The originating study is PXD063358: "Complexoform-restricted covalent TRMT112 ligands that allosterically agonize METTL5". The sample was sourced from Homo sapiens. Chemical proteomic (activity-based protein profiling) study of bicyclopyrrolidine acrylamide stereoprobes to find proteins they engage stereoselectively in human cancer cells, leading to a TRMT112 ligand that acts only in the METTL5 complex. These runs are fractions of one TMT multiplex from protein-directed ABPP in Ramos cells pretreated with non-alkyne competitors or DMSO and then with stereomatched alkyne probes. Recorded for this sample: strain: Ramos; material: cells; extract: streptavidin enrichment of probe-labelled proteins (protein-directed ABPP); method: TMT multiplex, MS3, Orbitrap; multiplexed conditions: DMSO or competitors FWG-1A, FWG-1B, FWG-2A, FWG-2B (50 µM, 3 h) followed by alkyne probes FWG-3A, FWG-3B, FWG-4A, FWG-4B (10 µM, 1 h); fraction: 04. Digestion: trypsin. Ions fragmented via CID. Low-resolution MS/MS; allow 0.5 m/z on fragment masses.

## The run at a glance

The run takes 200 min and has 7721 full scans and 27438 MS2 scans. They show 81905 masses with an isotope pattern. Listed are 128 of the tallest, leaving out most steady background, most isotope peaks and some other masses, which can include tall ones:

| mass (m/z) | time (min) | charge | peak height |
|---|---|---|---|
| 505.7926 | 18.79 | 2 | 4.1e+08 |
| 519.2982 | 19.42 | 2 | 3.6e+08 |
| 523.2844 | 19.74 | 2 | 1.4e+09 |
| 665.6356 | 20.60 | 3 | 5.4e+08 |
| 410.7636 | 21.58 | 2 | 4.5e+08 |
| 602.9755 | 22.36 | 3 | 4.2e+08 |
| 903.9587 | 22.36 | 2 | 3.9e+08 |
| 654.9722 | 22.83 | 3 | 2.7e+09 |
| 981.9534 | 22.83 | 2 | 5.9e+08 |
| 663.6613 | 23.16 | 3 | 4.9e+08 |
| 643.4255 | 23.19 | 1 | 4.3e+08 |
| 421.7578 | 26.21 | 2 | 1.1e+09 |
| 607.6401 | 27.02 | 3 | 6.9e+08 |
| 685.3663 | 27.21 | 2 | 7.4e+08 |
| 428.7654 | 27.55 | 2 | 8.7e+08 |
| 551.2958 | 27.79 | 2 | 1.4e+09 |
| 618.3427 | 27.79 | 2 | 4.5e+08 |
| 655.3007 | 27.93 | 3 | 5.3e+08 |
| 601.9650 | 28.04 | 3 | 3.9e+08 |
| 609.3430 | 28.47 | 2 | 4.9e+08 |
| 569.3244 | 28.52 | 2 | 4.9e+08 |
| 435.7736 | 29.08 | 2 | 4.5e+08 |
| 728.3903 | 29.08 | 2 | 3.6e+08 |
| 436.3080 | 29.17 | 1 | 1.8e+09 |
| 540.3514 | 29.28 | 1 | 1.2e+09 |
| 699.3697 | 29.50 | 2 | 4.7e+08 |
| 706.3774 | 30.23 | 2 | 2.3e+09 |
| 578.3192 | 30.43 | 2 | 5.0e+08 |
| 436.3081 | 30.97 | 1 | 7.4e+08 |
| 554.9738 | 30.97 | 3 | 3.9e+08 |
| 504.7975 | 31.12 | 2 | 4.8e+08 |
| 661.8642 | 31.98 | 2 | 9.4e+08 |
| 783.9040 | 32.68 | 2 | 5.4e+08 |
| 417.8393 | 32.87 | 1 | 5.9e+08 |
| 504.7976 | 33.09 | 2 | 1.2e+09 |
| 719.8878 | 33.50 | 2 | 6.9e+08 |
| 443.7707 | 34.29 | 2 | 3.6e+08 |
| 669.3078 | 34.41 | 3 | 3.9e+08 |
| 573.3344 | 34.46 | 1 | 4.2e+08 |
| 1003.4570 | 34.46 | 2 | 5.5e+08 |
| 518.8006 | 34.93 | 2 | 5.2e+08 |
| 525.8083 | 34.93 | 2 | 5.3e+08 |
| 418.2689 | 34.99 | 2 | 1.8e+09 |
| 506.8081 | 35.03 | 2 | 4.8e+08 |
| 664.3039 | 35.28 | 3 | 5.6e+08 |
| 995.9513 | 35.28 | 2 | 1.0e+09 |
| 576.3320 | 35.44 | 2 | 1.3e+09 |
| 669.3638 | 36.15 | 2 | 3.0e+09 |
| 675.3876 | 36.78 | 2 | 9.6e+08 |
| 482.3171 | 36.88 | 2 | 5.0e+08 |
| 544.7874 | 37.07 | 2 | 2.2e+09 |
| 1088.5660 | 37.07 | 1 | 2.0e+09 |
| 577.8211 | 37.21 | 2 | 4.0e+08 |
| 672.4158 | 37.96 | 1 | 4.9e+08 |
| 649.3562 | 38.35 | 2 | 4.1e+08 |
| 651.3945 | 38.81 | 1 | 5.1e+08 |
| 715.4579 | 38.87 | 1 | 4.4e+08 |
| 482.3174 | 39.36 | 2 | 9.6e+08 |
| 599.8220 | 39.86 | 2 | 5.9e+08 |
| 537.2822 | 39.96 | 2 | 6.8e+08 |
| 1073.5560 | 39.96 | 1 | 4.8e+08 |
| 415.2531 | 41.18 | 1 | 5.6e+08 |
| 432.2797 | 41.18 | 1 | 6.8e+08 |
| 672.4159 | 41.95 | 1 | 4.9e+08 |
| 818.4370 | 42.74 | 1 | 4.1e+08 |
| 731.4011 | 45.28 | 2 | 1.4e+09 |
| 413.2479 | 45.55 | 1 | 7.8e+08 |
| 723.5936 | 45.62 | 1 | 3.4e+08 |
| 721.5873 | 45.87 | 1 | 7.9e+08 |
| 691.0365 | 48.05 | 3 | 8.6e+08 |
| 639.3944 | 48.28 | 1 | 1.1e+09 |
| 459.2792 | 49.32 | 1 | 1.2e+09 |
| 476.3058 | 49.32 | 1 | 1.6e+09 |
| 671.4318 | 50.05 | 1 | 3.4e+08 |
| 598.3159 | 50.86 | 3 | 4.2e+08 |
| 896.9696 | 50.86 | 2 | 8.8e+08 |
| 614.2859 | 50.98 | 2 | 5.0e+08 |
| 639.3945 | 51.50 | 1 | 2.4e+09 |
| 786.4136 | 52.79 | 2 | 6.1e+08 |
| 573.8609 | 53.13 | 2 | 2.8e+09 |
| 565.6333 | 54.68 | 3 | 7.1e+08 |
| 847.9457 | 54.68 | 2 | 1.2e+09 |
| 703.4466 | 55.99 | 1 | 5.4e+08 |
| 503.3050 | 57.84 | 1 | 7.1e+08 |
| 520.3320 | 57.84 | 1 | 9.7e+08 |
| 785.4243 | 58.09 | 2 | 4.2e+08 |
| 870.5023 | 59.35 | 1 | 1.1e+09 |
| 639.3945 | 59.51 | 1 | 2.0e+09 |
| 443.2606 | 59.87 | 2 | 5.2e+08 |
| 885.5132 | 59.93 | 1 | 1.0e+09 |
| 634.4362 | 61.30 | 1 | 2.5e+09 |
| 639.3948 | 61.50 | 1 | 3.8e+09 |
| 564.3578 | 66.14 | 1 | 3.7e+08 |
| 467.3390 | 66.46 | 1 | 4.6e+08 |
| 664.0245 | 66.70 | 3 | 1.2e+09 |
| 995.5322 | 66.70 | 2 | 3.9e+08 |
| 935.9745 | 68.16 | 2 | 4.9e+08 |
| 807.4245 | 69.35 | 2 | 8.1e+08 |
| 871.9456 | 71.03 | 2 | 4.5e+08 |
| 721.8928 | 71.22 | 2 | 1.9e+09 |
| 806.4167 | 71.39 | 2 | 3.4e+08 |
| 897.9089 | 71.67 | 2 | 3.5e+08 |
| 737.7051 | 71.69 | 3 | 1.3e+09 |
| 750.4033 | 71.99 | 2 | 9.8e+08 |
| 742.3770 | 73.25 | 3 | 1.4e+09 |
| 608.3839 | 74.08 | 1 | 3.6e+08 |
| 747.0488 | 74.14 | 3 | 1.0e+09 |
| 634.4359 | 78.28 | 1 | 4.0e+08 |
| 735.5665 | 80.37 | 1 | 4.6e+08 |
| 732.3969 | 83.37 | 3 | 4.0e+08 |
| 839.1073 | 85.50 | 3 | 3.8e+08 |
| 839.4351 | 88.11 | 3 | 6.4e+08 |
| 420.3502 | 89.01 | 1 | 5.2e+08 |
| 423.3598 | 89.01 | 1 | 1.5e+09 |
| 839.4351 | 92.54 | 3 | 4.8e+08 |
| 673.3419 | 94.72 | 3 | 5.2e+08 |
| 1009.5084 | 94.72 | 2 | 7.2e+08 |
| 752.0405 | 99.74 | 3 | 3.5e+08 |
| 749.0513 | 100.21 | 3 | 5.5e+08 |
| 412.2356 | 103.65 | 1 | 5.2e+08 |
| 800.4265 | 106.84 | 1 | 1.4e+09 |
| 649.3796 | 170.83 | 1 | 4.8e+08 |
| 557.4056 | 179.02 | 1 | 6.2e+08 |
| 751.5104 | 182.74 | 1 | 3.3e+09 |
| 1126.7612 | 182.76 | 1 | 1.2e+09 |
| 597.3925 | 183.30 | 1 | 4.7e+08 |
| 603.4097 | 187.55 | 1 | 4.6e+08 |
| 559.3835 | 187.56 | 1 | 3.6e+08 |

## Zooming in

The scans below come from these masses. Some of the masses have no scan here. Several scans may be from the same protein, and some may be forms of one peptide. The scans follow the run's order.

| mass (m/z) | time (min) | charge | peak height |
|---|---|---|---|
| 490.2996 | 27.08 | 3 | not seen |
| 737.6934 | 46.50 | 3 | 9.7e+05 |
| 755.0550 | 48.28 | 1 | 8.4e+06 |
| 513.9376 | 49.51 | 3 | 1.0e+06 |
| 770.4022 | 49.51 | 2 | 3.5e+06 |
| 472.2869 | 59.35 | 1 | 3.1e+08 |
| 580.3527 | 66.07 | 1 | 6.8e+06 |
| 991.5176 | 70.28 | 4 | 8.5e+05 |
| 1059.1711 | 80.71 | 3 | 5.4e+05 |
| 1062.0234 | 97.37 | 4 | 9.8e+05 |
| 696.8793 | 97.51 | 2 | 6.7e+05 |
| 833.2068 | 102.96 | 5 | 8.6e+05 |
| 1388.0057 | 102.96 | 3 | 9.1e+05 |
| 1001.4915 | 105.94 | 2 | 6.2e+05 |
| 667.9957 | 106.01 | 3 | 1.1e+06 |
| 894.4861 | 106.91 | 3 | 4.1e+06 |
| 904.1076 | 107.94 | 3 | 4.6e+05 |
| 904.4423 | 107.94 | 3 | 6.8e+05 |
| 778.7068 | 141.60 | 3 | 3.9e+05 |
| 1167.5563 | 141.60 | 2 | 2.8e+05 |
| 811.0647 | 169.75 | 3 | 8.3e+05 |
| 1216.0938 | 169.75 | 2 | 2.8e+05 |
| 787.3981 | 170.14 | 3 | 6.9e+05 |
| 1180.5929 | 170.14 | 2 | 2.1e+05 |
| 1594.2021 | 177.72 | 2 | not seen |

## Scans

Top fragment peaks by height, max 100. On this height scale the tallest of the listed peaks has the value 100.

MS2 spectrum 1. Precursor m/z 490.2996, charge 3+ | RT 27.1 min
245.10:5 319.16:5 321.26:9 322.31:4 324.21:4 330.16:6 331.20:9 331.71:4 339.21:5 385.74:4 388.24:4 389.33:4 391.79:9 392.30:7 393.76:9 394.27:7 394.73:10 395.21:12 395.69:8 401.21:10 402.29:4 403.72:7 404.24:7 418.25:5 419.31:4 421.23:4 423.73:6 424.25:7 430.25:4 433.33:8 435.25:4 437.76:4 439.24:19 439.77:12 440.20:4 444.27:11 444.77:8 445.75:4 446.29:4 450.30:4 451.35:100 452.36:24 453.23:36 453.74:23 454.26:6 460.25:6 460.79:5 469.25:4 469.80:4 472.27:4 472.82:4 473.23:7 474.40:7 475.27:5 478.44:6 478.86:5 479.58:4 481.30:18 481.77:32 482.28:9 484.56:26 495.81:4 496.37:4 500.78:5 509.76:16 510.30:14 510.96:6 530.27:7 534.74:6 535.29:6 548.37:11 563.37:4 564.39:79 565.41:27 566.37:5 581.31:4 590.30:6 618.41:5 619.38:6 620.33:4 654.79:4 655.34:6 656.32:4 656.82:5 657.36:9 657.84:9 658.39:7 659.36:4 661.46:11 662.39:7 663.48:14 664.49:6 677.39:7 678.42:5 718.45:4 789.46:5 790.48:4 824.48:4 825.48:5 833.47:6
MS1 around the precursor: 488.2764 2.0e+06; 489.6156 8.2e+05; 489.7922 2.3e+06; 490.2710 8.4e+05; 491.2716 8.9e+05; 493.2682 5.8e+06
Identified fragments:
mz,ion
451.35,y1 +K[TMTpro]
564.39,y2 +L
663.48,y3 +V
433.33,b1 +[TMTpro]-K
548.37,b2 +D
677.39,b3 +E
453.23,b5^2+ +EV
394.73,b4-18^2+
444.27,b5-18^2+
509.76,b6^2+ or y6-18^2+
484.56,precursor-18^3+
452.36,y1 isotope
565.41,y2 isotope
664.49,y3 isotope
Call: [TMTpro]-KDEEVLK[TMTpro], probability 0.30 / K[TMTpro]DEEVLK[TMTpro], probability 0.25
Source protein: ATP-dependent RNA helicase DDX39A (DDX39A, O00148) (or a close relative), if the peptide is right

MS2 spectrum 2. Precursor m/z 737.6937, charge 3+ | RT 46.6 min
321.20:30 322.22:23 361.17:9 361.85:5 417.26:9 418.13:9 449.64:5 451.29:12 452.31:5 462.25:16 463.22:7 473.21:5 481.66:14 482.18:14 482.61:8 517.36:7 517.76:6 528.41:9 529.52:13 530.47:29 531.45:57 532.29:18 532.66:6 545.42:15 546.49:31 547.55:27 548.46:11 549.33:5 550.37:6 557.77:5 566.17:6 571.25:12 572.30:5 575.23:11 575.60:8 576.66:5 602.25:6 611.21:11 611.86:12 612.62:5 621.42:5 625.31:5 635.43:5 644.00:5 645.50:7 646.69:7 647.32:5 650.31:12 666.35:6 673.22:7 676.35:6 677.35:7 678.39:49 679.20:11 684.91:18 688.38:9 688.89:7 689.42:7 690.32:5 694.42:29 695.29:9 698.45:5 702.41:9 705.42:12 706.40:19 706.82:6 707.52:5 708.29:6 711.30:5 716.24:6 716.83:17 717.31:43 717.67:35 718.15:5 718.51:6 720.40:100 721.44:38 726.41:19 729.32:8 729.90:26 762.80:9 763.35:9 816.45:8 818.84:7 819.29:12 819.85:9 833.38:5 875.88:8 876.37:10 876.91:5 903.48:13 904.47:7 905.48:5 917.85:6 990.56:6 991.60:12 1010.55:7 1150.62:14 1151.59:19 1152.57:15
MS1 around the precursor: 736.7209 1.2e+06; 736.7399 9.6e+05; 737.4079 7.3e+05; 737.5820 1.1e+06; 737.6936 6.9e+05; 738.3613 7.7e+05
Identified fragments:
mz,ion
361.17,y3 +SVR
462.25,y4 +T
575.23,y5 +L
688.38,y6 +L
816.45,y7 +Q
903.48,y8 +S
990.56,y9 +S
1150.62,y10 +C[Carbamidomethyl]
625.31,y11^2+ +V
571.25,b2 +[TMTpro]-EH
833.38,b4 +M[Oxidation]D
417.26,b4^2+
481.66,b5^2+ +E
531.45,b6^2+ +V
611.21,b7^2+ +C[Carbamidomethyl]
698.45,b9^2+ +SS
762.80,b10^2+ +Q
819.29,b11^2+ +L
463.22,y4 isotope
572.30,b2 isotope
904.47,y8 isotope
Call: [TMTpro]-EHM[Oxidation]DEVC[Carbamidomethyl]SSQLLTSVR, probability 0.99
Source protein: Pericentriolar material 1 protein (PCM1, Q15154)

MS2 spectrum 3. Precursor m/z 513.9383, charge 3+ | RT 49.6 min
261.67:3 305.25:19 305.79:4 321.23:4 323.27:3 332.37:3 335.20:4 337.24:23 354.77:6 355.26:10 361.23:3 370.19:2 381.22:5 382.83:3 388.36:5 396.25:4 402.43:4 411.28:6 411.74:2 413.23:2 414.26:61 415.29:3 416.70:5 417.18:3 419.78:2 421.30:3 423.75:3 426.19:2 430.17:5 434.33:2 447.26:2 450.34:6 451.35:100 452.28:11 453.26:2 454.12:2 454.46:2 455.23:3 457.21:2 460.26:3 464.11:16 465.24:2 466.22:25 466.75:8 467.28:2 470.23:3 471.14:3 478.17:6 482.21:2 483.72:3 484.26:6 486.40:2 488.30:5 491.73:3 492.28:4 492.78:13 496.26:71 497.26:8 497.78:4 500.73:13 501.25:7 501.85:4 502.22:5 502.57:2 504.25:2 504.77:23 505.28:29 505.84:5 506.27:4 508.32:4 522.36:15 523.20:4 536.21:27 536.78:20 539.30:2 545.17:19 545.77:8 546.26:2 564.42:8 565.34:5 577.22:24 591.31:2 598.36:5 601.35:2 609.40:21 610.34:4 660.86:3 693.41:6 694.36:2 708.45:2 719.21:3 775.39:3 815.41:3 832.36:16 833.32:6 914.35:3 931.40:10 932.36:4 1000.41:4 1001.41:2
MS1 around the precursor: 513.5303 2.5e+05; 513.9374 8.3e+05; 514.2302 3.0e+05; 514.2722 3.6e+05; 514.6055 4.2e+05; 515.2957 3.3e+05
Identified fragments:
mz,ion
451.35,y1 +K[TMTpro]
522.36,y2 +A
609.40,y3 +S
305.25,y3^2+
708.45,y4 +V
430.17,b4
719.21,b6 +C[Carbamidomethyl]E
832.36,b7 +I
931.40,b8 +V
466.22,b8^2+
545.17,b10^2+ +SA
505.28,y2-17
500.73,b9-18^2+
536.21,b10-18^2+
452.28,y1 isotope
523.20,y2 isotope
610.34,y3 isotope
833.32,b7 isotope
932.36,b8 isotope
Call: NSLDC[Carbamidomethyl]EIVSAK[TMTpro], probability 0.99
Source protein: Adenylyl cyclase-associated protein 1 (CAP1, Q01518)

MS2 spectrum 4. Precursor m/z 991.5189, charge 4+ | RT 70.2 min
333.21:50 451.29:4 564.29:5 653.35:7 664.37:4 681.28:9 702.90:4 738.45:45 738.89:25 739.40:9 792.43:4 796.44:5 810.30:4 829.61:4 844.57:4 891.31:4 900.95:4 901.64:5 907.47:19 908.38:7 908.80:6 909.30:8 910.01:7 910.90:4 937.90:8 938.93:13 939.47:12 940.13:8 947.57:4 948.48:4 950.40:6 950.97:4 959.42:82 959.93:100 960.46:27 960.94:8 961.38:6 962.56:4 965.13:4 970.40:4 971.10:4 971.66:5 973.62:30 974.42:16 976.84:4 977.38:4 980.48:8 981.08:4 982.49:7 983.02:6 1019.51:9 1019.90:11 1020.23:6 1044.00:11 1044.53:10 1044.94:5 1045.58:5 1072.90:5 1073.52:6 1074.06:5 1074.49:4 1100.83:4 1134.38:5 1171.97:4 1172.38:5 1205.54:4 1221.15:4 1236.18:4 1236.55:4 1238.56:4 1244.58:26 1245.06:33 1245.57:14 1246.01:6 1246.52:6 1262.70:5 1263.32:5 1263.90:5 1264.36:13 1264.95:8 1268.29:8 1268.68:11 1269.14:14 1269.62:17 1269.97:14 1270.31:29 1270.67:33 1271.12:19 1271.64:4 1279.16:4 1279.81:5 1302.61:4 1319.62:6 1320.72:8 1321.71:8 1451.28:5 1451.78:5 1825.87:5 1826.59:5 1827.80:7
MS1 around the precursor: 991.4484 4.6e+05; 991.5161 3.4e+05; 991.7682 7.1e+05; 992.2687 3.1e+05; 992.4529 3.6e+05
Identified fragments:
mz,ion
451.29,y1 +K[TMTpro]
564.29,y2 +L
738.45,y10^2+
938.93,y14^2+
1073.52,y17^2+ +GLV
1019.90,y25^3+
664.37,b3 +[TMTpro]-ETE
792.43,b4 +Q
907.47,b5 +D
937.90,b14^2+
1044.00,b16^2+ +LV
1245.06,b20^2+
908.38,b5 isotope
Call: [TMTpro]-ETEQDRPSQNNTIGLVGQTDAPEVTREELK[TMTpro], probability 0.90
Source protein: Integrator complex subunit 2 (INTS2, Q9H0H0)

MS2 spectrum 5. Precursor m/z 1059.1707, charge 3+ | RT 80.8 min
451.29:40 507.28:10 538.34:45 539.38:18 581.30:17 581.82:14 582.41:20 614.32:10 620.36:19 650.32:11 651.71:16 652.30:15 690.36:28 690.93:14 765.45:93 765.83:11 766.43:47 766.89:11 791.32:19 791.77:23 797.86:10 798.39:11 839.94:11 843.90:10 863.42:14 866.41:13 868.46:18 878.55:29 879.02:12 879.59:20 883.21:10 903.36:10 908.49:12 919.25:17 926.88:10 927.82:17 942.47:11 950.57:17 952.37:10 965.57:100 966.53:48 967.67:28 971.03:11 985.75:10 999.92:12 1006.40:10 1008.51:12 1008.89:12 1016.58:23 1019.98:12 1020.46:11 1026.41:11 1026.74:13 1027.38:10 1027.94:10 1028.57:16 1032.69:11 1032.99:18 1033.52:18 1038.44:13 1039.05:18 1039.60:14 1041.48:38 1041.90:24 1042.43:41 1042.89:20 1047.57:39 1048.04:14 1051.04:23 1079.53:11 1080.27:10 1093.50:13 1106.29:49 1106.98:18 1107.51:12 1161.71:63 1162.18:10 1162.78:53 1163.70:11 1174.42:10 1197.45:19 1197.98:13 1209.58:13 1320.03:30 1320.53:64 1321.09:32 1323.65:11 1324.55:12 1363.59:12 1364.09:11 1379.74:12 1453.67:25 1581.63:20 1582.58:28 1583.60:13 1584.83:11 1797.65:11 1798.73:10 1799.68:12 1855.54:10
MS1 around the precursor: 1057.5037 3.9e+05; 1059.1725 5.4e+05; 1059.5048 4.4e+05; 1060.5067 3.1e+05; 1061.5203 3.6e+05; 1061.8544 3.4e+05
Identified fragments:
mz,ion
451.29,y1 +K[TMTpro]
538.34,y2 +S
765.45,y4 +NL
878.55,y5 +I
965.57,y6 +S
1161.71,y8 +PV
581.30,y8^2+
798.39,y12^2+
926.88,y14^2+ +EE
507.28,b2 +[TMTpro]-SD
620.36,b3 +I
950.57,b6 +SDQ
1079.53,b7 +E
1323.65,b9 +ED
1581.63,b11 +EE
791.32,b11^2+
1797.65,b13 +SE
927.82,b14^2+ +G
1106.29,b17^2+ +C[Carbamidomethyl]PV
1320.03,b21^2+
1363.59,b22^2+ +S
1047.57,b16-18^2+ or y7-17
539.38,y2 isotope
966.53,y6 isotope
1798.73,b13 isotope
Call: [TMTpro]-SDISDQEEDEESEGC[Carbamidomethyl]PVSINLSK[TMTpro], probability 0.99
Source protein: Pericentriolar material 1 protein (PCM1, Q15154)

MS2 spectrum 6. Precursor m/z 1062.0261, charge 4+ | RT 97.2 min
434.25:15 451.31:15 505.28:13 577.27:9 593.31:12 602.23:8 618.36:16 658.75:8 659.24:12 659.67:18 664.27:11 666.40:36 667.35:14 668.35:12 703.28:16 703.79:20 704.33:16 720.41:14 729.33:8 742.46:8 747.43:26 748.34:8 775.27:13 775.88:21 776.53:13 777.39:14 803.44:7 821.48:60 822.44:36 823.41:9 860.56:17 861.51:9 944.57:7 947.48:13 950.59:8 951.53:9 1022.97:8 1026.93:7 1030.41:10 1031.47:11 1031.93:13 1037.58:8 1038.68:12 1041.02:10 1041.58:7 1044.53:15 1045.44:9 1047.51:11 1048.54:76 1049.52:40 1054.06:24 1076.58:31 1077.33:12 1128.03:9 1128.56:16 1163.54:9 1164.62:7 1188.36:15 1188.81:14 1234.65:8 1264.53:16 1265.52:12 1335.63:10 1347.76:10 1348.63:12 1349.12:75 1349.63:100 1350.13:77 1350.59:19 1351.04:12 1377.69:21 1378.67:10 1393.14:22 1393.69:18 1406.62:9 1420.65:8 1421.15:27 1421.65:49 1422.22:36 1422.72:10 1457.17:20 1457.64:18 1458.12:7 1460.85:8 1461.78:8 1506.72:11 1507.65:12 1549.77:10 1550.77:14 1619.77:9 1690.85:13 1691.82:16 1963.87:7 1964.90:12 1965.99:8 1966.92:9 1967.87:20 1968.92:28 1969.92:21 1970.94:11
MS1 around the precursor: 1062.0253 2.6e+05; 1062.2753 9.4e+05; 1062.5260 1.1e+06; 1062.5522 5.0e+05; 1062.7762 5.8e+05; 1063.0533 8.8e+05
Identified fragments:
mz,ion
451.31,y1 +K[TMTpro]
666.40,y3 +SQ
950.59,y6 +GNI
1037.58,y7 +S
1128.03,y18^2+
1349.12,y22^2+
1421.15,y24^2+ +GS
720.41,b4
821.48,b5 +T
1047.51,b7 +PE
1549.77,b13
434.25,y1-17
803.44,b5-18
1030.41,b7-17
1377.69,a11
703.28,b4-17 or b11^2+
1349.63,b24-18^2+ or y10-17
667.35,y3 isotope
822.44,b5 isotope
Call: [TMTpro]-SAQETPESSLAGSPDTESPVLVNDYEAESGNISQK[TMTpro], probability 0.90
Source protein: Pericentriolar material 1 protein (PCM1, Q15154)

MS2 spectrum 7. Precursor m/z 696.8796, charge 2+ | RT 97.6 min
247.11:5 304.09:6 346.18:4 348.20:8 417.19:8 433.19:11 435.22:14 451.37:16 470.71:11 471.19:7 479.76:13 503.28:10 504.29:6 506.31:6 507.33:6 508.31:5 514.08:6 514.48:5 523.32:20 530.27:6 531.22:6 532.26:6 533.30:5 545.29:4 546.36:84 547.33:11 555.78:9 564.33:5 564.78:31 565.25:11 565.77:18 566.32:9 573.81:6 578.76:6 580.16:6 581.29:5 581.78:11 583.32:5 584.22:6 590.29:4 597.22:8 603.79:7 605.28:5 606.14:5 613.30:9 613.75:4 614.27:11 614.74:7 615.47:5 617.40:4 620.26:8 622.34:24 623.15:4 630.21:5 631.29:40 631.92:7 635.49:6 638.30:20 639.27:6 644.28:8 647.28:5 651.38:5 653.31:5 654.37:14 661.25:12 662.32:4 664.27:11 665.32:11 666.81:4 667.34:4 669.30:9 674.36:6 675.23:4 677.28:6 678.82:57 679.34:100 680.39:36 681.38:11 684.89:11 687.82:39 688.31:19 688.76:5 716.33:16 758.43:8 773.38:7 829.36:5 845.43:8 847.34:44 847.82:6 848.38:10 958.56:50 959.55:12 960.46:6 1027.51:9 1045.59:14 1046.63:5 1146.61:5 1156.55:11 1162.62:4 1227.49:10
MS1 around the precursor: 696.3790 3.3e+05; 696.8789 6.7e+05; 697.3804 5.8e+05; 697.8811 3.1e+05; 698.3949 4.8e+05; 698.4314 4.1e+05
Identified fragments:
mz,ion
247.11,y2 +DL
348.20,y3 +T
435.22,y4 +S
847.34,y8
433.19,b1 +[TMTpro]-Q
546.36,b2 +I
758.43,b4 +PD
845.43,b5 +S
958.56,b6 +L
1045.59,b7 +S
1146.61,b8 +T
417.19,y4-18
530.27,y5-18
617.40,y6-18
829.36,y8-18
1027.51,b7-18
687.82,precursor-18^2+
547.33,b2 isotope
959.55,b6 isotope
1046.63,b7 isotope
Call: [TMTpro]-QIPDSLSTDL, probability 0.99
Source protein: Dedicator of cytokinesis protein 2 (DOCK2, Q92608)

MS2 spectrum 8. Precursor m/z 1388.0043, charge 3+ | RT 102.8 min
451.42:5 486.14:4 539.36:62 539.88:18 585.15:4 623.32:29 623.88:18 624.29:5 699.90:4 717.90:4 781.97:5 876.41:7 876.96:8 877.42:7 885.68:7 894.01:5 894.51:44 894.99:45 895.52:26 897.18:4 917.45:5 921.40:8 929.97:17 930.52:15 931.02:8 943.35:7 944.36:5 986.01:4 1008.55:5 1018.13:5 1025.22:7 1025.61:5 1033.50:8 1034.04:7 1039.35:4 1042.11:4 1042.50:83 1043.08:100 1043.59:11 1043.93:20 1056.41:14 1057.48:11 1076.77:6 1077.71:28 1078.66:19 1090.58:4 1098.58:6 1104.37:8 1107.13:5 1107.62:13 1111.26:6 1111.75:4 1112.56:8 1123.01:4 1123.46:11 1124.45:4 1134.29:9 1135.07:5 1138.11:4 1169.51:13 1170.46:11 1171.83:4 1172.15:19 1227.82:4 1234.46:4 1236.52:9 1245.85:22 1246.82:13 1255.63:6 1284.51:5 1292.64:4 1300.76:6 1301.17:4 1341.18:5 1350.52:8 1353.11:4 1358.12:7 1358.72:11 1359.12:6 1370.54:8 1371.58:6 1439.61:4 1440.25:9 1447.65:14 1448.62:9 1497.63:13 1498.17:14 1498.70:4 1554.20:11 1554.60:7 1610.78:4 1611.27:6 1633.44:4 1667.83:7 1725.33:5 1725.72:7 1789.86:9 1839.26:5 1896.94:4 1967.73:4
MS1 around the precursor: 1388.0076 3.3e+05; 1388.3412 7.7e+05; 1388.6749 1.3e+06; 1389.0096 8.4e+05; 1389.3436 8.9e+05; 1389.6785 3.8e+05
Identified fragments:
mz,ion
451.42,y1 +K[TMTpro]
1077.71,y4 +PPK[TMTpro]
539.36,y4^2+
1245.85,y6 +PA
623.32,y6^2+
894.99,y11^2+
929.97,y12^2+ +A
1043.08,y14^2+ +PQ
1107.62,y15^2+ +E
1172.15,y16^2+ +E
1358.12,y19^2+ +DEE
1497.63,y21^2+ +DY
1554.20,y22^2+ +L
1667.83,y24^2+ +DL
1112.56,y24^3+
1789.86,y26^2+ +EN
486.14,b4
585.15,b5 +V
943.35,b8 +END
1056.41,b9 +L
1169.51,b10 +L
1284.51,b11 +D
1447.65,b12 +Y
1236.52,b21^2+ or y17^2+
944.36,b8 isotope
1057.48,b9 isotope
1078.66,y4 isotope
1170.46,b10 isotope
1246.82,y6 isotope
1448.62,b12 isotope
Call: [Acetyl]-AEQDVENDLLDYDEEEEPQAPQESTPAPPK[TMTpro]K[TMTpro], probability 0.99
Source protein: ATP-dependent RNA helicase DDX39A (DDX39A, O00148)

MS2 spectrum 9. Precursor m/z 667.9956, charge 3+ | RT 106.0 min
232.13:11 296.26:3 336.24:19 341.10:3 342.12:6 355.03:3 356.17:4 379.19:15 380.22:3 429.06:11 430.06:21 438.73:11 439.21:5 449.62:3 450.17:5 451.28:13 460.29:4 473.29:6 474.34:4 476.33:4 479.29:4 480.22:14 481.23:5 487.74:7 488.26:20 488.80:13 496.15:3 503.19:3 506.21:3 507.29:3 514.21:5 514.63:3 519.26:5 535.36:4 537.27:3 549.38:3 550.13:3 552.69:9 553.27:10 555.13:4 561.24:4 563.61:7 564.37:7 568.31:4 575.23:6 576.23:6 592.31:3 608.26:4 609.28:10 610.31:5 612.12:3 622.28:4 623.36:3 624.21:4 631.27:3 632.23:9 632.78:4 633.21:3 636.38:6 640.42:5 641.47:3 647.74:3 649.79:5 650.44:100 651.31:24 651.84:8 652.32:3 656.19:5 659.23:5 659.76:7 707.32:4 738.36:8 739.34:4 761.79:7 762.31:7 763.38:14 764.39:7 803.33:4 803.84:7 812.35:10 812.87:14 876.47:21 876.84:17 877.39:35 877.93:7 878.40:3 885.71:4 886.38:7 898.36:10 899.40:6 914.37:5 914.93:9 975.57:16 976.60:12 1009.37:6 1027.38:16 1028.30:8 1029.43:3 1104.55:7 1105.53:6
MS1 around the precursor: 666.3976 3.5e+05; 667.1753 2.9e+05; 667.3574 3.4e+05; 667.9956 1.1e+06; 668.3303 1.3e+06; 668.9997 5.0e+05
Identified fragments:
mz,ion
232.13,y2 +GR
379.19,y3 +F
480.22,y4 +T
609.28,y5 +E
738.36,y6 +E
898.36,y7 +C[Carbamidomethyl]
1027.38,y8 +E
514.21,y8^2+
519.26,b2 +[TMTpro]-TI
763.38,b4 +DE
876.47,b5 +L
438.73,b5^2+
975.57,b6 +V
488.26,b6^2+
1104.55,b7 +E
553.27,b7^2+
812.87,b11^2+
914.93,b13^2+ +FG
592.31,y5-17
877.39,b12-18^2+
380.22,y3 isotope
481.23,y4 isotope
610.31,y5 isotope
739.34,y6 isotope
764.39,b4 isotope
899.40,y7 isotope
976.60,b6 isotope
1028.30,y8 isotope
1105.53,b7 isotope
Call: [TMTpro]-TIDELVEC[Carbamidomethyl]EETFGR, probability 0.99
Source protein: Tyrosine-protein kinase Tec (TEC, P42680)

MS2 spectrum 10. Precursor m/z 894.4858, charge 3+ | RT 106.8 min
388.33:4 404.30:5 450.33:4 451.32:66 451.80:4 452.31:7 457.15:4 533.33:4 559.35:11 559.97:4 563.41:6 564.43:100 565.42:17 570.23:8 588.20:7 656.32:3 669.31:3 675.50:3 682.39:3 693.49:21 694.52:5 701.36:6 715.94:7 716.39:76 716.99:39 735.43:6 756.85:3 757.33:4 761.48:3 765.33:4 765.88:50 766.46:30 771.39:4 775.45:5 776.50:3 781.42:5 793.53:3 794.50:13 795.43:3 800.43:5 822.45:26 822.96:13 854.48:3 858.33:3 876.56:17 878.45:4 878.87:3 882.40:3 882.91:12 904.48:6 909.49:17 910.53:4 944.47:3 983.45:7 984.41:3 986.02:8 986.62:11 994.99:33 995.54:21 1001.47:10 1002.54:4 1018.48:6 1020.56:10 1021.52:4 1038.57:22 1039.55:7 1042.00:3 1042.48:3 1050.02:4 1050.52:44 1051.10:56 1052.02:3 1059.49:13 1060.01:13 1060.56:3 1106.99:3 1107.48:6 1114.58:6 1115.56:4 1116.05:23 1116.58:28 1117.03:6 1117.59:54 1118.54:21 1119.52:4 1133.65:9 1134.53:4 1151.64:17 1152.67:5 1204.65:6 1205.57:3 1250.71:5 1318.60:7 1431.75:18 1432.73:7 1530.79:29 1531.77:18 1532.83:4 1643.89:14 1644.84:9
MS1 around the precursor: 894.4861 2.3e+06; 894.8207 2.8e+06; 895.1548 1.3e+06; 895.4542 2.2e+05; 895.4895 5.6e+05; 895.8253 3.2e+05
Identified fragments:
mz,ion
451.32,y1 +K[TMTpro]
564.43,y2 +L
693.49,y3 +E
794.50,y4 +T
909.49,y5 +D
1038.57,y6 +E
1151.64,y7 +I
1250.71,y8 +V
682.39,y9^2+ +L
404.30,b1 +[TMTpro]-V
533.33,b2 +E
775.45,b4 +NQ
904.48,b5 +E
1018.48,b6 +N
1117.59,b7 +V
559.35,b7^2+
1204.65,b8 +S
1318.60,b9 +N
1431.75,b10 +L
716.39,b10^2+
1530.79,b11 +V
765.88,b11^2+
1643.89,b12 +I
822.45,b12^2+
944.47,b14^2+ +ED
994.99,b15^2+ +T
1060.01,b16^2+ +E
1116.05,b17^2+ +L
675.50,y3-18
1020.56,y6-18
1133.65,y7-18
1001.47,b6-17
986.02,b15-18^2+
1050.52,b16-18^2+
876.56,a5
565.42,y2 isotope
694.52,y3 isotope
795.43,y4 isotope
910.53,y5 isotope
1002.54,b6-17 isotope
1039.55,y6 isotope
1118.54,b7 isotope
1134.53,y7-18 isotope
1152.67,y7 isotope
1205.57,b8 isotope
1432.73,b10 isotope
1531.77,b11 isotope
1644.84,b12 isotope
Call: [TMTpro]-VENQENVSNLVIEDTELK[TMTpro], probability 0.99
Source protein: Adenylyl cyclase-associated protein 1 (CAP1, Q01518)

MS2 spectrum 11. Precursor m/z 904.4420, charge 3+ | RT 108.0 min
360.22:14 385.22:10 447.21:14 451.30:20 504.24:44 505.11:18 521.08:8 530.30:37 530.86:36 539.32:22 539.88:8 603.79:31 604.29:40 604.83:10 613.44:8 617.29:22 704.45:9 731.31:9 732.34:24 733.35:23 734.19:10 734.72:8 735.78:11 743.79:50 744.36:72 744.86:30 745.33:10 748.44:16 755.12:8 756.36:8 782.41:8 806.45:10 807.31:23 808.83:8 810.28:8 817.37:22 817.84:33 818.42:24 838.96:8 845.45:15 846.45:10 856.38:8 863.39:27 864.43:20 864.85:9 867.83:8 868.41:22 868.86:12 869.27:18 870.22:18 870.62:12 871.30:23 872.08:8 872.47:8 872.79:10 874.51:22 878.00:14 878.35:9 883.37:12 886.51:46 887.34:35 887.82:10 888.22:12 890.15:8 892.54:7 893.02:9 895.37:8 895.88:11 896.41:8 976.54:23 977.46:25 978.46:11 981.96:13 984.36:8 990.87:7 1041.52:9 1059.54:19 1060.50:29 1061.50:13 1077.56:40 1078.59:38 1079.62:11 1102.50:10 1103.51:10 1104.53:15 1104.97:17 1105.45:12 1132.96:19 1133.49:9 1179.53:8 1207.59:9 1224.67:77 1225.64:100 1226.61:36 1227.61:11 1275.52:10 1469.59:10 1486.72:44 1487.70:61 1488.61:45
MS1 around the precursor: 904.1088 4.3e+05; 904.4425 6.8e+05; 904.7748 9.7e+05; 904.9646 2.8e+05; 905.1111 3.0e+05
Identified fragments:
mz,ion
360.22,y4
447.21,y5 +S
504.24,y6 +G
617.29,y7 +L
732.34,y8 +D
845.45,y9 +L
1102.50,y11 +QE
1486.72,y15
743.79,y15^2+
817.84,y16^2+ +F
867.83,y17^2+ +T
981.96,y19^2+ +DI
748.44,b5
863.39,b6 +D
976.54,b7 +I
1077.56,b8 +T
1224.67,b9 +F
868.86,b14^2+
1104.53,b18^2+
1469.59,y15-17
1059.54,b8-18
505.11,y6 isotope
846.45,y9 isotope
Call: [TMTpro]-LDGGTDITFPDGDQELDLGSAGGR via the M+1 peak, probability 0.95
Source protein: Probable RNA-binding protein 23 (RBM23, Q86U06)

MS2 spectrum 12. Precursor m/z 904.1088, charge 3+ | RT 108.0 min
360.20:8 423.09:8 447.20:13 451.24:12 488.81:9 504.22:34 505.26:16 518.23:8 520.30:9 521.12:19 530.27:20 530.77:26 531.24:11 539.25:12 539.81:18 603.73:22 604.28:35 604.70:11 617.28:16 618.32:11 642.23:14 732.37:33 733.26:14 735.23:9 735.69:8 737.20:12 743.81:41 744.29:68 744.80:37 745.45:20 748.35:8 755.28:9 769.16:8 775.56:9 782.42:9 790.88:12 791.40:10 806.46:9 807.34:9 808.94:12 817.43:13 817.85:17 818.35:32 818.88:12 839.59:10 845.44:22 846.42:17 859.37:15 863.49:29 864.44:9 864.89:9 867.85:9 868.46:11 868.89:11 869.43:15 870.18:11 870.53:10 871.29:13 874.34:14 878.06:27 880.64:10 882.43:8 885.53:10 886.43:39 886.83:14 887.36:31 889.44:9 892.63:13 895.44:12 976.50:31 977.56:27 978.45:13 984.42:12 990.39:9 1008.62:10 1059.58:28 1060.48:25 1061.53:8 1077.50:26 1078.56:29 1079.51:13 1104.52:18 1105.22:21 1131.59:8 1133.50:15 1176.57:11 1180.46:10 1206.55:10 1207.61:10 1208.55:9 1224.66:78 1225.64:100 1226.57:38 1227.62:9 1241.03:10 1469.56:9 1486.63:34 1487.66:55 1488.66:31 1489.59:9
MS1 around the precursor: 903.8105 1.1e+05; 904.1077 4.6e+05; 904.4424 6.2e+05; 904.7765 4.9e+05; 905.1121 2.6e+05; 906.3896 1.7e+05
Identified fragments:
mz,ion
360.20,y4
447.20,y5 +S
504.22,y6 +G
617.28,y7 +L
732.37,y8 +D
845.44,y9 +L
1486.63,y15
744.29,y15^2+
817.85,y16^2+ +F
867.85,y17^2+ +T
748.35,b5
863.49,b6 +D
976.50,b7 +I
1077.50,b8 +T
1224.66,b9 +F
868.89,b14^2+
1059.58,b8-18
733.26,y8 isotope
864.44,b6 isotope
Call: [TMTpro]-LDGGTDITFPDGDQELDLGSAGGR, probability 0.90
Source protein: Probable RNA-binding protein 23 (RBM23, Q86U06)

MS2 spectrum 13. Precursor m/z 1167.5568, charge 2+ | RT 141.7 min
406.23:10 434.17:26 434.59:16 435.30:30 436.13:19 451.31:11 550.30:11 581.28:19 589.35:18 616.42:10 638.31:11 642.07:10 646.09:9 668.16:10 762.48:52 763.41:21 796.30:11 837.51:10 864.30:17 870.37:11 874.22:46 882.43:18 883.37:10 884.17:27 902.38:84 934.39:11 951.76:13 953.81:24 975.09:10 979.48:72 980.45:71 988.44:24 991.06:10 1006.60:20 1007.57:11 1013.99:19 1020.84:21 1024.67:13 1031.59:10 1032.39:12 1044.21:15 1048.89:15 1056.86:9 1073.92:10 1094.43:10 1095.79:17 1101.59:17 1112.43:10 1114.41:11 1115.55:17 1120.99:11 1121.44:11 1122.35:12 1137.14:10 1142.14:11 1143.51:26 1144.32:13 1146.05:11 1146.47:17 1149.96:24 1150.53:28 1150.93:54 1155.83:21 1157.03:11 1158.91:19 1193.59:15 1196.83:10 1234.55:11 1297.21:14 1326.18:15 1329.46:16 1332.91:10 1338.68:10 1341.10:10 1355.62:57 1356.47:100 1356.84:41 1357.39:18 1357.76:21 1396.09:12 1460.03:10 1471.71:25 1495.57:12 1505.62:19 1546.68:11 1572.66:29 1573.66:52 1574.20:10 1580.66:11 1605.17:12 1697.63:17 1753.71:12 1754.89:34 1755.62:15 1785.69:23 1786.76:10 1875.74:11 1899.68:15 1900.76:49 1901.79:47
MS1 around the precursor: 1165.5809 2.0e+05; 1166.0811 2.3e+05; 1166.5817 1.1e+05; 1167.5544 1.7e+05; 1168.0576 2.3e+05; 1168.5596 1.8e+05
Identified fragments:
mz,ion
435.30,y3 +FLR
550.30,y4 +D
762.48,y6 +IV
1006.60,y8 +ED
1355.62,y11 +YGE
1753.71,y15
1900.76,y16 +F
434.17,b1 +[TMTpro]-E
581.28,b2 +F
638.31,b3 +G
864.30,b5 +PE
979.48,b6 +D
1572.66,b11
406.23,a1
763.41,y6 isotope
1007.57,y8 isotope
1901.79,y16 isotope
Call: [TMTpro]-EFGPEDYGEEDIVDFLR, probability 0.99
Source protein: Tetratricopeptide repeat protein 31 (TTC31, Q49AM3)

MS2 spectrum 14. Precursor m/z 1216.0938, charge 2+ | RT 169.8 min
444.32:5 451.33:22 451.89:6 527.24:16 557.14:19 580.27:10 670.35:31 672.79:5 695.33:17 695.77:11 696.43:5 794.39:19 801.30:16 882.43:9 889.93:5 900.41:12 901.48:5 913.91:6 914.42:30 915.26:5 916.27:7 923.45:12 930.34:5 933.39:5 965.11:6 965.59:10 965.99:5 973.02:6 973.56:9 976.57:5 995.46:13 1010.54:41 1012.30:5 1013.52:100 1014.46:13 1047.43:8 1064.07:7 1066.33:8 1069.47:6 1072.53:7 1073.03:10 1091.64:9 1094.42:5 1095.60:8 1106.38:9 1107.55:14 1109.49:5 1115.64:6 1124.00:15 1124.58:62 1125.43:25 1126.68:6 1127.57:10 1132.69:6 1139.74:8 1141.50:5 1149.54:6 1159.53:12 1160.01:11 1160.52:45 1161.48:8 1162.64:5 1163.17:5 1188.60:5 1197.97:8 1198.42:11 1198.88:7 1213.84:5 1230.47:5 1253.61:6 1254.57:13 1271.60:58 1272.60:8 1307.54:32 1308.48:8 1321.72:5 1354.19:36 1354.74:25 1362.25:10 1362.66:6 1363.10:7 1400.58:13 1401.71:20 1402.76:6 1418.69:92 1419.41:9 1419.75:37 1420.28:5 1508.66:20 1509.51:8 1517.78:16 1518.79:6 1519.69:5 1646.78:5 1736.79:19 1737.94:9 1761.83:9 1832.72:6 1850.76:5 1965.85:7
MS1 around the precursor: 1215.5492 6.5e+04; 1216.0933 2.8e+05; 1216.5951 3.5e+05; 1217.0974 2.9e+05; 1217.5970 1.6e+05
Identified fragments:
mz,ion
451.33,y1 +K[TMTpro]
580.27,y2 +E
695.33,y3 +D
794.39,y4 +V
923.45,y5 +E
1010.54,y6 +S
1124.58,y7 +N
1271.60,y8 +F
1418.69,y9 +F
1517.78,y10 +V
1646.78,y11 +E
1761.83,y12 +D
1095.60,y16^2+
1124.00,y17^2+ +G
1159.53,y18^2+ +A
557.14,b6
670.35,b7 +L
914.42,b9 +DE
1013.52,b10 +V
1160.52,b11 +F
1307.54,b12 +F
1508.66,b14 +NS
1736.79,b16 +EV
1107.55,y7-17
1253.61,y8-18
1254.57,y8-17
1401.71,y9-17
995.46,b10-18
915.26,b9 isotope
1014.46,b10 isotope
1125.43,y7 isotope
1161.48,b11 isotope
1272.60,y8 isotope
1308.48,b12 isotope
1402.76,y9-17 isotope
1509.51,b14 isotope
1518.79,y10 isotope
1737.94,b16 isotope
Call: [Acetyl]-AAGSDLLDEVFFNSEVDEK[TMTpro], probability 0.99
Source protein: Transcription initiation factor TFIID subunit 4 (TAF4, O00268)

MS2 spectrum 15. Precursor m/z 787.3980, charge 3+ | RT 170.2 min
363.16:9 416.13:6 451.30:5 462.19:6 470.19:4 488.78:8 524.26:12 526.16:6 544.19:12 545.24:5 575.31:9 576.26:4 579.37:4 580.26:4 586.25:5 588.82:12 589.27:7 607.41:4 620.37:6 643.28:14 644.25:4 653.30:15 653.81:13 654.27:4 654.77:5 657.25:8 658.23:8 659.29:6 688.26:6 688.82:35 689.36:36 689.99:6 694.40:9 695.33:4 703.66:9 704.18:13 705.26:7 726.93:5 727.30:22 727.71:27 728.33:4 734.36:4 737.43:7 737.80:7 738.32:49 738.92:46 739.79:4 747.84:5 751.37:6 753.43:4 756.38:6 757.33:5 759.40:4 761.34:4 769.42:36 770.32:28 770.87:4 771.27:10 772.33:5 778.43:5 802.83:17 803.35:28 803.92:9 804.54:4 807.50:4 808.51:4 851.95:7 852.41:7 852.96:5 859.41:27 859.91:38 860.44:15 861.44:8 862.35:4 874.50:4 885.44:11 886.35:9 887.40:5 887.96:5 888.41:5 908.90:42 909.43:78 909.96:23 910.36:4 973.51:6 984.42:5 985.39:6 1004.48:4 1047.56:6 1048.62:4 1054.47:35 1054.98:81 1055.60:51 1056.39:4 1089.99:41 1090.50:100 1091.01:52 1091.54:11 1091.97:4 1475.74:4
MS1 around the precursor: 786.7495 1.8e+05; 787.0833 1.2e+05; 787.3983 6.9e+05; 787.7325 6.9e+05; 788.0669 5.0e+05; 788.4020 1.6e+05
Identified fragments:
mz,ion
416.13,y3 +YAY
544.19,y4 +Q
643.28,y5 +V
756.38,y6 +L
885.44,y7 +E
984.42,y8 +V
1055.60,y9 +A
620.37,b3 +[TMTpro]-TVD
488.78,b6^2+ +LQD
1047.56,b7 +A
524.26,b7^2+
588.82,b8^2+ +E
653.30,b9^2+ +E
688.82,b10^2+ +A
1475.74,b11 +V
803.35,b12^2+ +E
859.91,b13^2+ +L
909.43,b14^2+ +V
1054.98,b16^2+ +QY
1090.50,b17^2+ +A
738.32,b11^2+ or y6-18
545.24,y4 isotope
644.25,y5 isotope
1048.62,b7 isotope
Call: [TMTpro]-TVDLQDAEEAVELVQYAY, probability 0.90
Source protein: DNA replication licensing factor MCM3 (MCM3, P25205)

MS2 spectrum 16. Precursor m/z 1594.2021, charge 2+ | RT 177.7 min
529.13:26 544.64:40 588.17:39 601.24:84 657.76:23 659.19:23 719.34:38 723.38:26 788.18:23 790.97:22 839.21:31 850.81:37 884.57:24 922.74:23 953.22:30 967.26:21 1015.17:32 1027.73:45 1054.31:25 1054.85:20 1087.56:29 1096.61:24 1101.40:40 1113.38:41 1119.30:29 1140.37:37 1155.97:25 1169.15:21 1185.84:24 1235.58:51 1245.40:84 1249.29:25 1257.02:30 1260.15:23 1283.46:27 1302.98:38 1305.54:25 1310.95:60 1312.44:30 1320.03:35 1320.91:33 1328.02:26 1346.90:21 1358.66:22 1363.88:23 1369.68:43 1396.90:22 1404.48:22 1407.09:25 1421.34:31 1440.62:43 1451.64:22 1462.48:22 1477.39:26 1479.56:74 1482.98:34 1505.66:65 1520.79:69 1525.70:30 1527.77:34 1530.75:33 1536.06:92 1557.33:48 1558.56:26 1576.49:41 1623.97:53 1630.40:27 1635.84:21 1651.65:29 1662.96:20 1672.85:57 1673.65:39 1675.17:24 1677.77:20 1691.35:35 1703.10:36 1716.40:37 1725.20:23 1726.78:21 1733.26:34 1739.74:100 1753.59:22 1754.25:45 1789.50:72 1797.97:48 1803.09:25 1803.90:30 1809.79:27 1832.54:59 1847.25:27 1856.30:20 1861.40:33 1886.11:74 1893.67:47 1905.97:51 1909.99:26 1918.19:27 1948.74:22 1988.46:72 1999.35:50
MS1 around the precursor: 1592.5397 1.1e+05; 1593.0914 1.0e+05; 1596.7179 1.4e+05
Identified fragments: no assignments
Call: unidentified

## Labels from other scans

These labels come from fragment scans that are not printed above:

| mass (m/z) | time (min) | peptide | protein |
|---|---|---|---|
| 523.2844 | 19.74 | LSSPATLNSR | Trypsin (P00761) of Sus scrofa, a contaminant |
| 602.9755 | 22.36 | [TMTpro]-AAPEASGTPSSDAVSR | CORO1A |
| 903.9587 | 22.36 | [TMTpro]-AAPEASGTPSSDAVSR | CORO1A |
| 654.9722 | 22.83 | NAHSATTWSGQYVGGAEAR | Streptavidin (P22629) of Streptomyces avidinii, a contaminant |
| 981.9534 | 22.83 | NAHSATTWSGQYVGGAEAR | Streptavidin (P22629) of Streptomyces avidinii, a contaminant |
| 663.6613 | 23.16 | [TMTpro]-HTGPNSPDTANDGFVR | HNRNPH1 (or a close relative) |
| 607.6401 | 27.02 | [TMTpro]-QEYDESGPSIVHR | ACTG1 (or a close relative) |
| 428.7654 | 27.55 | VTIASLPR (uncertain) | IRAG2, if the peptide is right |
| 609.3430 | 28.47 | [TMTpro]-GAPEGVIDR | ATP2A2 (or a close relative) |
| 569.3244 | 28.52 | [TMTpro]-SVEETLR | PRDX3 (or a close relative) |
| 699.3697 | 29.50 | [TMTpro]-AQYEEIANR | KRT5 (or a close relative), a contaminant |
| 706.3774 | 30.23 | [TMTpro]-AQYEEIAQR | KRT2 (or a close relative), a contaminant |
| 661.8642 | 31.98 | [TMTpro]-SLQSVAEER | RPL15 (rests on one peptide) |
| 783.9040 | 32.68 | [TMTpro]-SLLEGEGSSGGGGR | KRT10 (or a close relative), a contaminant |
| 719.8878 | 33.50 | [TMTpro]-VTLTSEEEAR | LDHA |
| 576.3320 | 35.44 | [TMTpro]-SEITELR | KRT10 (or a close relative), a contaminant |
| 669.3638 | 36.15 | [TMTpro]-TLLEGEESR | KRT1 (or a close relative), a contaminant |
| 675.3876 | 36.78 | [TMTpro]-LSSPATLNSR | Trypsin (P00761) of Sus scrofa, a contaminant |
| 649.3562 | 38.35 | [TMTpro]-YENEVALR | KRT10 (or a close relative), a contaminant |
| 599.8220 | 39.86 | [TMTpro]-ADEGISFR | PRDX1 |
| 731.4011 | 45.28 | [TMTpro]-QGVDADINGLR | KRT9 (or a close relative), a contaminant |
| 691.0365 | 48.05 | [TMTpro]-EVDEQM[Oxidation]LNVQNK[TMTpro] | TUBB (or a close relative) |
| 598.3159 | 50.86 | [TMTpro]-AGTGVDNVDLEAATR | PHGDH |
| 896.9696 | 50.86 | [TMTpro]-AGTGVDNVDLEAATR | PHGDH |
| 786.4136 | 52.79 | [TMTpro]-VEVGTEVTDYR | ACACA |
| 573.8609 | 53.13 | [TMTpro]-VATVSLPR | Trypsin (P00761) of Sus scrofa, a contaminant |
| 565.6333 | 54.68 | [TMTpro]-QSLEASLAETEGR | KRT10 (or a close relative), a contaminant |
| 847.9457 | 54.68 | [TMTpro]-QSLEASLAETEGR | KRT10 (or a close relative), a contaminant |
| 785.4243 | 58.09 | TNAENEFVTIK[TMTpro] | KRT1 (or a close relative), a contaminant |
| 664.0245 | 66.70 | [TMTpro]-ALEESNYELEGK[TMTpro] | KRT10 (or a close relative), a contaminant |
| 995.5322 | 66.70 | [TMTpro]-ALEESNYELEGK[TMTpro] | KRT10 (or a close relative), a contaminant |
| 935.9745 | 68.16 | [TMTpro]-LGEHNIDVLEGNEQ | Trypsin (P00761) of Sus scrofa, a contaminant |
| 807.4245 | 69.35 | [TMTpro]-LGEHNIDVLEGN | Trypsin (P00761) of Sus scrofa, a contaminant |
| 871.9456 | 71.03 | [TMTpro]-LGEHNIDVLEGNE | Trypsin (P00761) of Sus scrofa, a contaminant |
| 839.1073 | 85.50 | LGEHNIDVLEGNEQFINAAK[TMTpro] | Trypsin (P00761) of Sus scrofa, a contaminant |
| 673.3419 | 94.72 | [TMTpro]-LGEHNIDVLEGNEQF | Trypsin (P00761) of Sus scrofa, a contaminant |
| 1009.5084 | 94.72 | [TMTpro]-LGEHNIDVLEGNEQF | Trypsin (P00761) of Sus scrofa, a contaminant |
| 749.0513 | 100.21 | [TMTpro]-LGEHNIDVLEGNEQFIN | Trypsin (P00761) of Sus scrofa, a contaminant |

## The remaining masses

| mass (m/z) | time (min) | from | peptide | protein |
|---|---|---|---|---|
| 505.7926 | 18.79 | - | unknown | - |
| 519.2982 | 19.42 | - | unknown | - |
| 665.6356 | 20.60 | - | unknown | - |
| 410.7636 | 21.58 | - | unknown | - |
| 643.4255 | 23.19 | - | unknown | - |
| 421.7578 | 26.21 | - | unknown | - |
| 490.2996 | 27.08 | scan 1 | [TMTpro]-KDEEVLK[TMTpro] (only a guess) | DDX39A (or a close relative), if the peptide is right |
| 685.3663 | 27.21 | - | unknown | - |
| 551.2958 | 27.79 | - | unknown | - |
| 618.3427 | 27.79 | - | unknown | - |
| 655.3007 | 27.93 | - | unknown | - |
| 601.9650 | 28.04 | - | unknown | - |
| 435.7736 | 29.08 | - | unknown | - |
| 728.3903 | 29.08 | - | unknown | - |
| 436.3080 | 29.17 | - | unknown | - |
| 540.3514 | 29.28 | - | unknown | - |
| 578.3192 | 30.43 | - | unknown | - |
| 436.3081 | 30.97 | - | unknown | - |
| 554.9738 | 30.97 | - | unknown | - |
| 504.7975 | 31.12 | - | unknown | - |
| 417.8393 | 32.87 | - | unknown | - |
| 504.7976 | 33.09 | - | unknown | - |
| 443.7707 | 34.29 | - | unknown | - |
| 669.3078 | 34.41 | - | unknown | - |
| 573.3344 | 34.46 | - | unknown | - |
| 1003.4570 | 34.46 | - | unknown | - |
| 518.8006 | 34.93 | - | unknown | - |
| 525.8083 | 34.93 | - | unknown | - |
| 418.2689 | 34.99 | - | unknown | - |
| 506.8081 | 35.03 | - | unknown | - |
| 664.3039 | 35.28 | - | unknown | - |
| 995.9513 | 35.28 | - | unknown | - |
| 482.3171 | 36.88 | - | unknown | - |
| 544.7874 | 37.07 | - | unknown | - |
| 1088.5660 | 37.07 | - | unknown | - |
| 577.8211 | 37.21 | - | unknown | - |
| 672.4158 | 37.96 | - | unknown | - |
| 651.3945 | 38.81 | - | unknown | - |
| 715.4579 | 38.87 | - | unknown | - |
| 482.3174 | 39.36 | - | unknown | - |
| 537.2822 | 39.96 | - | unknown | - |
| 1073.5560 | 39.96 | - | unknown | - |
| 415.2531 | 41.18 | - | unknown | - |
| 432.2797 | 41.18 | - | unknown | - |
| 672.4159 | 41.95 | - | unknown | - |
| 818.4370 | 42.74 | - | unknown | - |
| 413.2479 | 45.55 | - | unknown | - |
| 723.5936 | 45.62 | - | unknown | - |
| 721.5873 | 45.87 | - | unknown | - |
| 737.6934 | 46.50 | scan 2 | [TMTpro]-EHM[Oxidation]DEVC[Carbamidomethyl]SSQLLTSVR | PCM1 |
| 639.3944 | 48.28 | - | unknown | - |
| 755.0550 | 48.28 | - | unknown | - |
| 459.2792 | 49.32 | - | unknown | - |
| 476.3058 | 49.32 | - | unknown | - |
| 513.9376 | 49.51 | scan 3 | NSLDC[Carbamidomethyl]EIVSAK[TMTpro] | CAP1 |
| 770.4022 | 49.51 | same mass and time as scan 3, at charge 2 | NSLDC[Carbamidomethyl]EIVSAK[TMTpro] | CAP1 |
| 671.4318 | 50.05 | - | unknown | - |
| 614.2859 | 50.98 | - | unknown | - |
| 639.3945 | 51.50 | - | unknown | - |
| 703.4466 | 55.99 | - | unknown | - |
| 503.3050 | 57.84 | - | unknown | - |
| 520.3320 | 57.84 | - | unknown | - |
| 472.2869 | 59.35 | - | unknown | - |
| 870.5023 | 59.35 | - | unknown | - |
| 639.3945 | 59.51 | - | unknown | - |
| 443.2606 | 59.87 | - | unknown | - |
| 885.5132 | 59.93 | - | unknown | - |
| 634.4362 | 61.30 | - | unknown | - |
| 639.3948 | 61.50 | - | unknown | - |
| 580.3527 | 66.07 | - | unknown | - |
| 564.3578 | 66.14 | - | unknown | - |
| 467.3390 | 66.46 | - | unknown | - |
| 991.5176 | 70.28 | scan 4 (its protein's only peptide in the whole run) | [TMTpro]-ETEQDRPSQNNTIGLVGQTDAPEVTREELK[TMTpro] | INTS2 (rests on one peptide) |
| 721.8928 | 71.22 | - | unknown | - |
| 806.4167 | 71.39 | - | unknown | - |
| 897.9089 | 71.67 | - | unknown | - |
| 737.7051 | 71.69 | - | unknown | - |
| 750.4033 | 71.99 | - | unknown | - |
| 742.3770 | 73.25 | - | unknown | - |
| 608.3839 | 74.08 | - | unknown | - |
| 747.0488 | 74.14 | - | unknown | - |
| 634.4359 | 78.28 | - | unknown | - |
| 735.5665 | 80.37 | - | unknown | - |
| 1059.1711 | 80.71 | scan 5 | [TMTpro]-SDISDQEEDEESEGC[Carbamidomethyl]PVSINLSK[TMTpro] | PCM1 |
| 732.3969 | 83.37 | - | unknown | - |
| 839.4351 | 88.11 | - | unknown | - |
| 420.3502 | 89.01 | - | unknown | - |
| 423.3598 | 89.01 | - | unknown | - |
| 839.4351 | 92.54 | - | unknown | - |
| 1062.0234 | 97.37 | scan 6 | [TMTpro]-SAQETPESSLAGSPDTESPVLVNDYEAESGNISQK[TMTpro] | PCM1 |
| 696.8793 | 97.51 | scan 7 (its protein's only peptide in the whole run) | [TMTpro]-QIPDSLSTDL | DOCK2 (rests on one peptide) |
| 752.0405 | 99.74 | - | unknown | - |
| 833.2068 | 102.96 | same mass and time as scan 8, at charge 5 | [Acetyl]-AEQDVENDLLDYDEEEEPQAPQESTPAPPK[TMTpro]K[TMTpro] | DDX39A |
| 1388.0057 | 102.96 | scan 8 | [Acetyl]-AEQDVENDLLDYDEEEEPQAPQESTPAPPK[TMTpro]K[TMTpro] | DDX39A |
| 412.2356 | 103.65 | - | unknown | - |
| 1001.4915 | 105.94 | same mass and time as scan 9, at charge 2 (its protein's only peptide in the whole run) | [TMTpro]-TIDELVEC[Carbamidomethyl]EETFGR | TEC (rests on one peptide) |
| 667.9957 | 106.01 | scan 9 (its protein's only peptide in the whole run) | [TMTpro]-TIDELVEC[Carbamidomethyl]EETFGR | TEC (rests on one peptide) |
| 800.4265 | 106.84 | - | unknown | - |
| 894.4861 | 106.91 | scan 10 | [TMTpro]-VENQENVSNLVIEDTELK[TMTpro] | CAP1 |
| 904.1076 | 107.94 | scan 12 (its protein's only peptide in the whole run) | [TMTpro]-LDGGTDITFPDGDQELDLGSAGGR | RBM23 (rests on one peptide) |
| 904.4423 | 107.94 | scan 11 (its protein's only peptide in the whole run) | [TMTpro]-LDGGTDITFPDGDQELDLGSAGGR via the M+1 peak | RBM23 (rests on one peptide) |
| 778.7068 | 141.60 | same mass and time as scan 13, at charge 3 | [TMTpro]-EFGPEDYGEEDIVDFLR | TTC31 |
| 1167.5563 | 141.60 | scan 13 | [TMTpro]-EFGPEDYGEEDIVDFLR | TTC31 |
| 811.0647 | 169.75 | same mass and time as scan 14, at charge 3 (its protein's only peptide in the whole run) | [Acetyl]-AAGSDLLDEVFFNSEVDEK[TMTpro] | TAF4 (rests on one peptide) |
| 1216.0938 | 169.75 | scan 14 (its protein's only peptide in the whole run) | [Acetyl]-AAGSDLLDEVFFNSEVDEK[TMTpro] | TAF4 (rests on one peptide) |
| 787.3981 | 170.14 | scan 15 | [TMTpro]-TVDLQDAEEAVELVQYAY | MCM3 |
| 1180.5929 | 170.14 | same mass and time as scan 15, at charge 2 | [TMTpro]-TVDLQDAEEAVELVQYAY | MCM3 |
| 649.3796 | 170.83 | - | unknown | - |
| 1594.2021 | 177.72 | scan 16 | unknown | - |
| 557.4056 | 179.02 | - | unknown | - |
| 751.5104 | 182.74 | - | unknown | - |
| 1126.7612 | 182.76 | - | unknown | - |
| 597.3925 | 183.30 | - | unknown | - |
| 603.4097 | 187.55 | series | probably a PEG-type polymer or detergent, in a series 44.026 Da apart in neutral mass | - |
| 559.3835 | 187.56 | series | probably a PEG-type polymer or detergent, in a series 44.026 Da apart in neutral mass | - |

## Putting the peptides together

- Scans 2, 5 and 6: 3 peptides of Pericentriolar material 1 protein (PCM1, Q15154). These scans cover residues 1610-1625, 1765-1787 and 1923-1957 of its 2024 residues.
- Scans 3 and 10: 2 peptides of Adenylyl cyclase-associated protein 1 (CAP1, Q01518). These scans cover residues 331-348 and 423-433 of its 475 residues.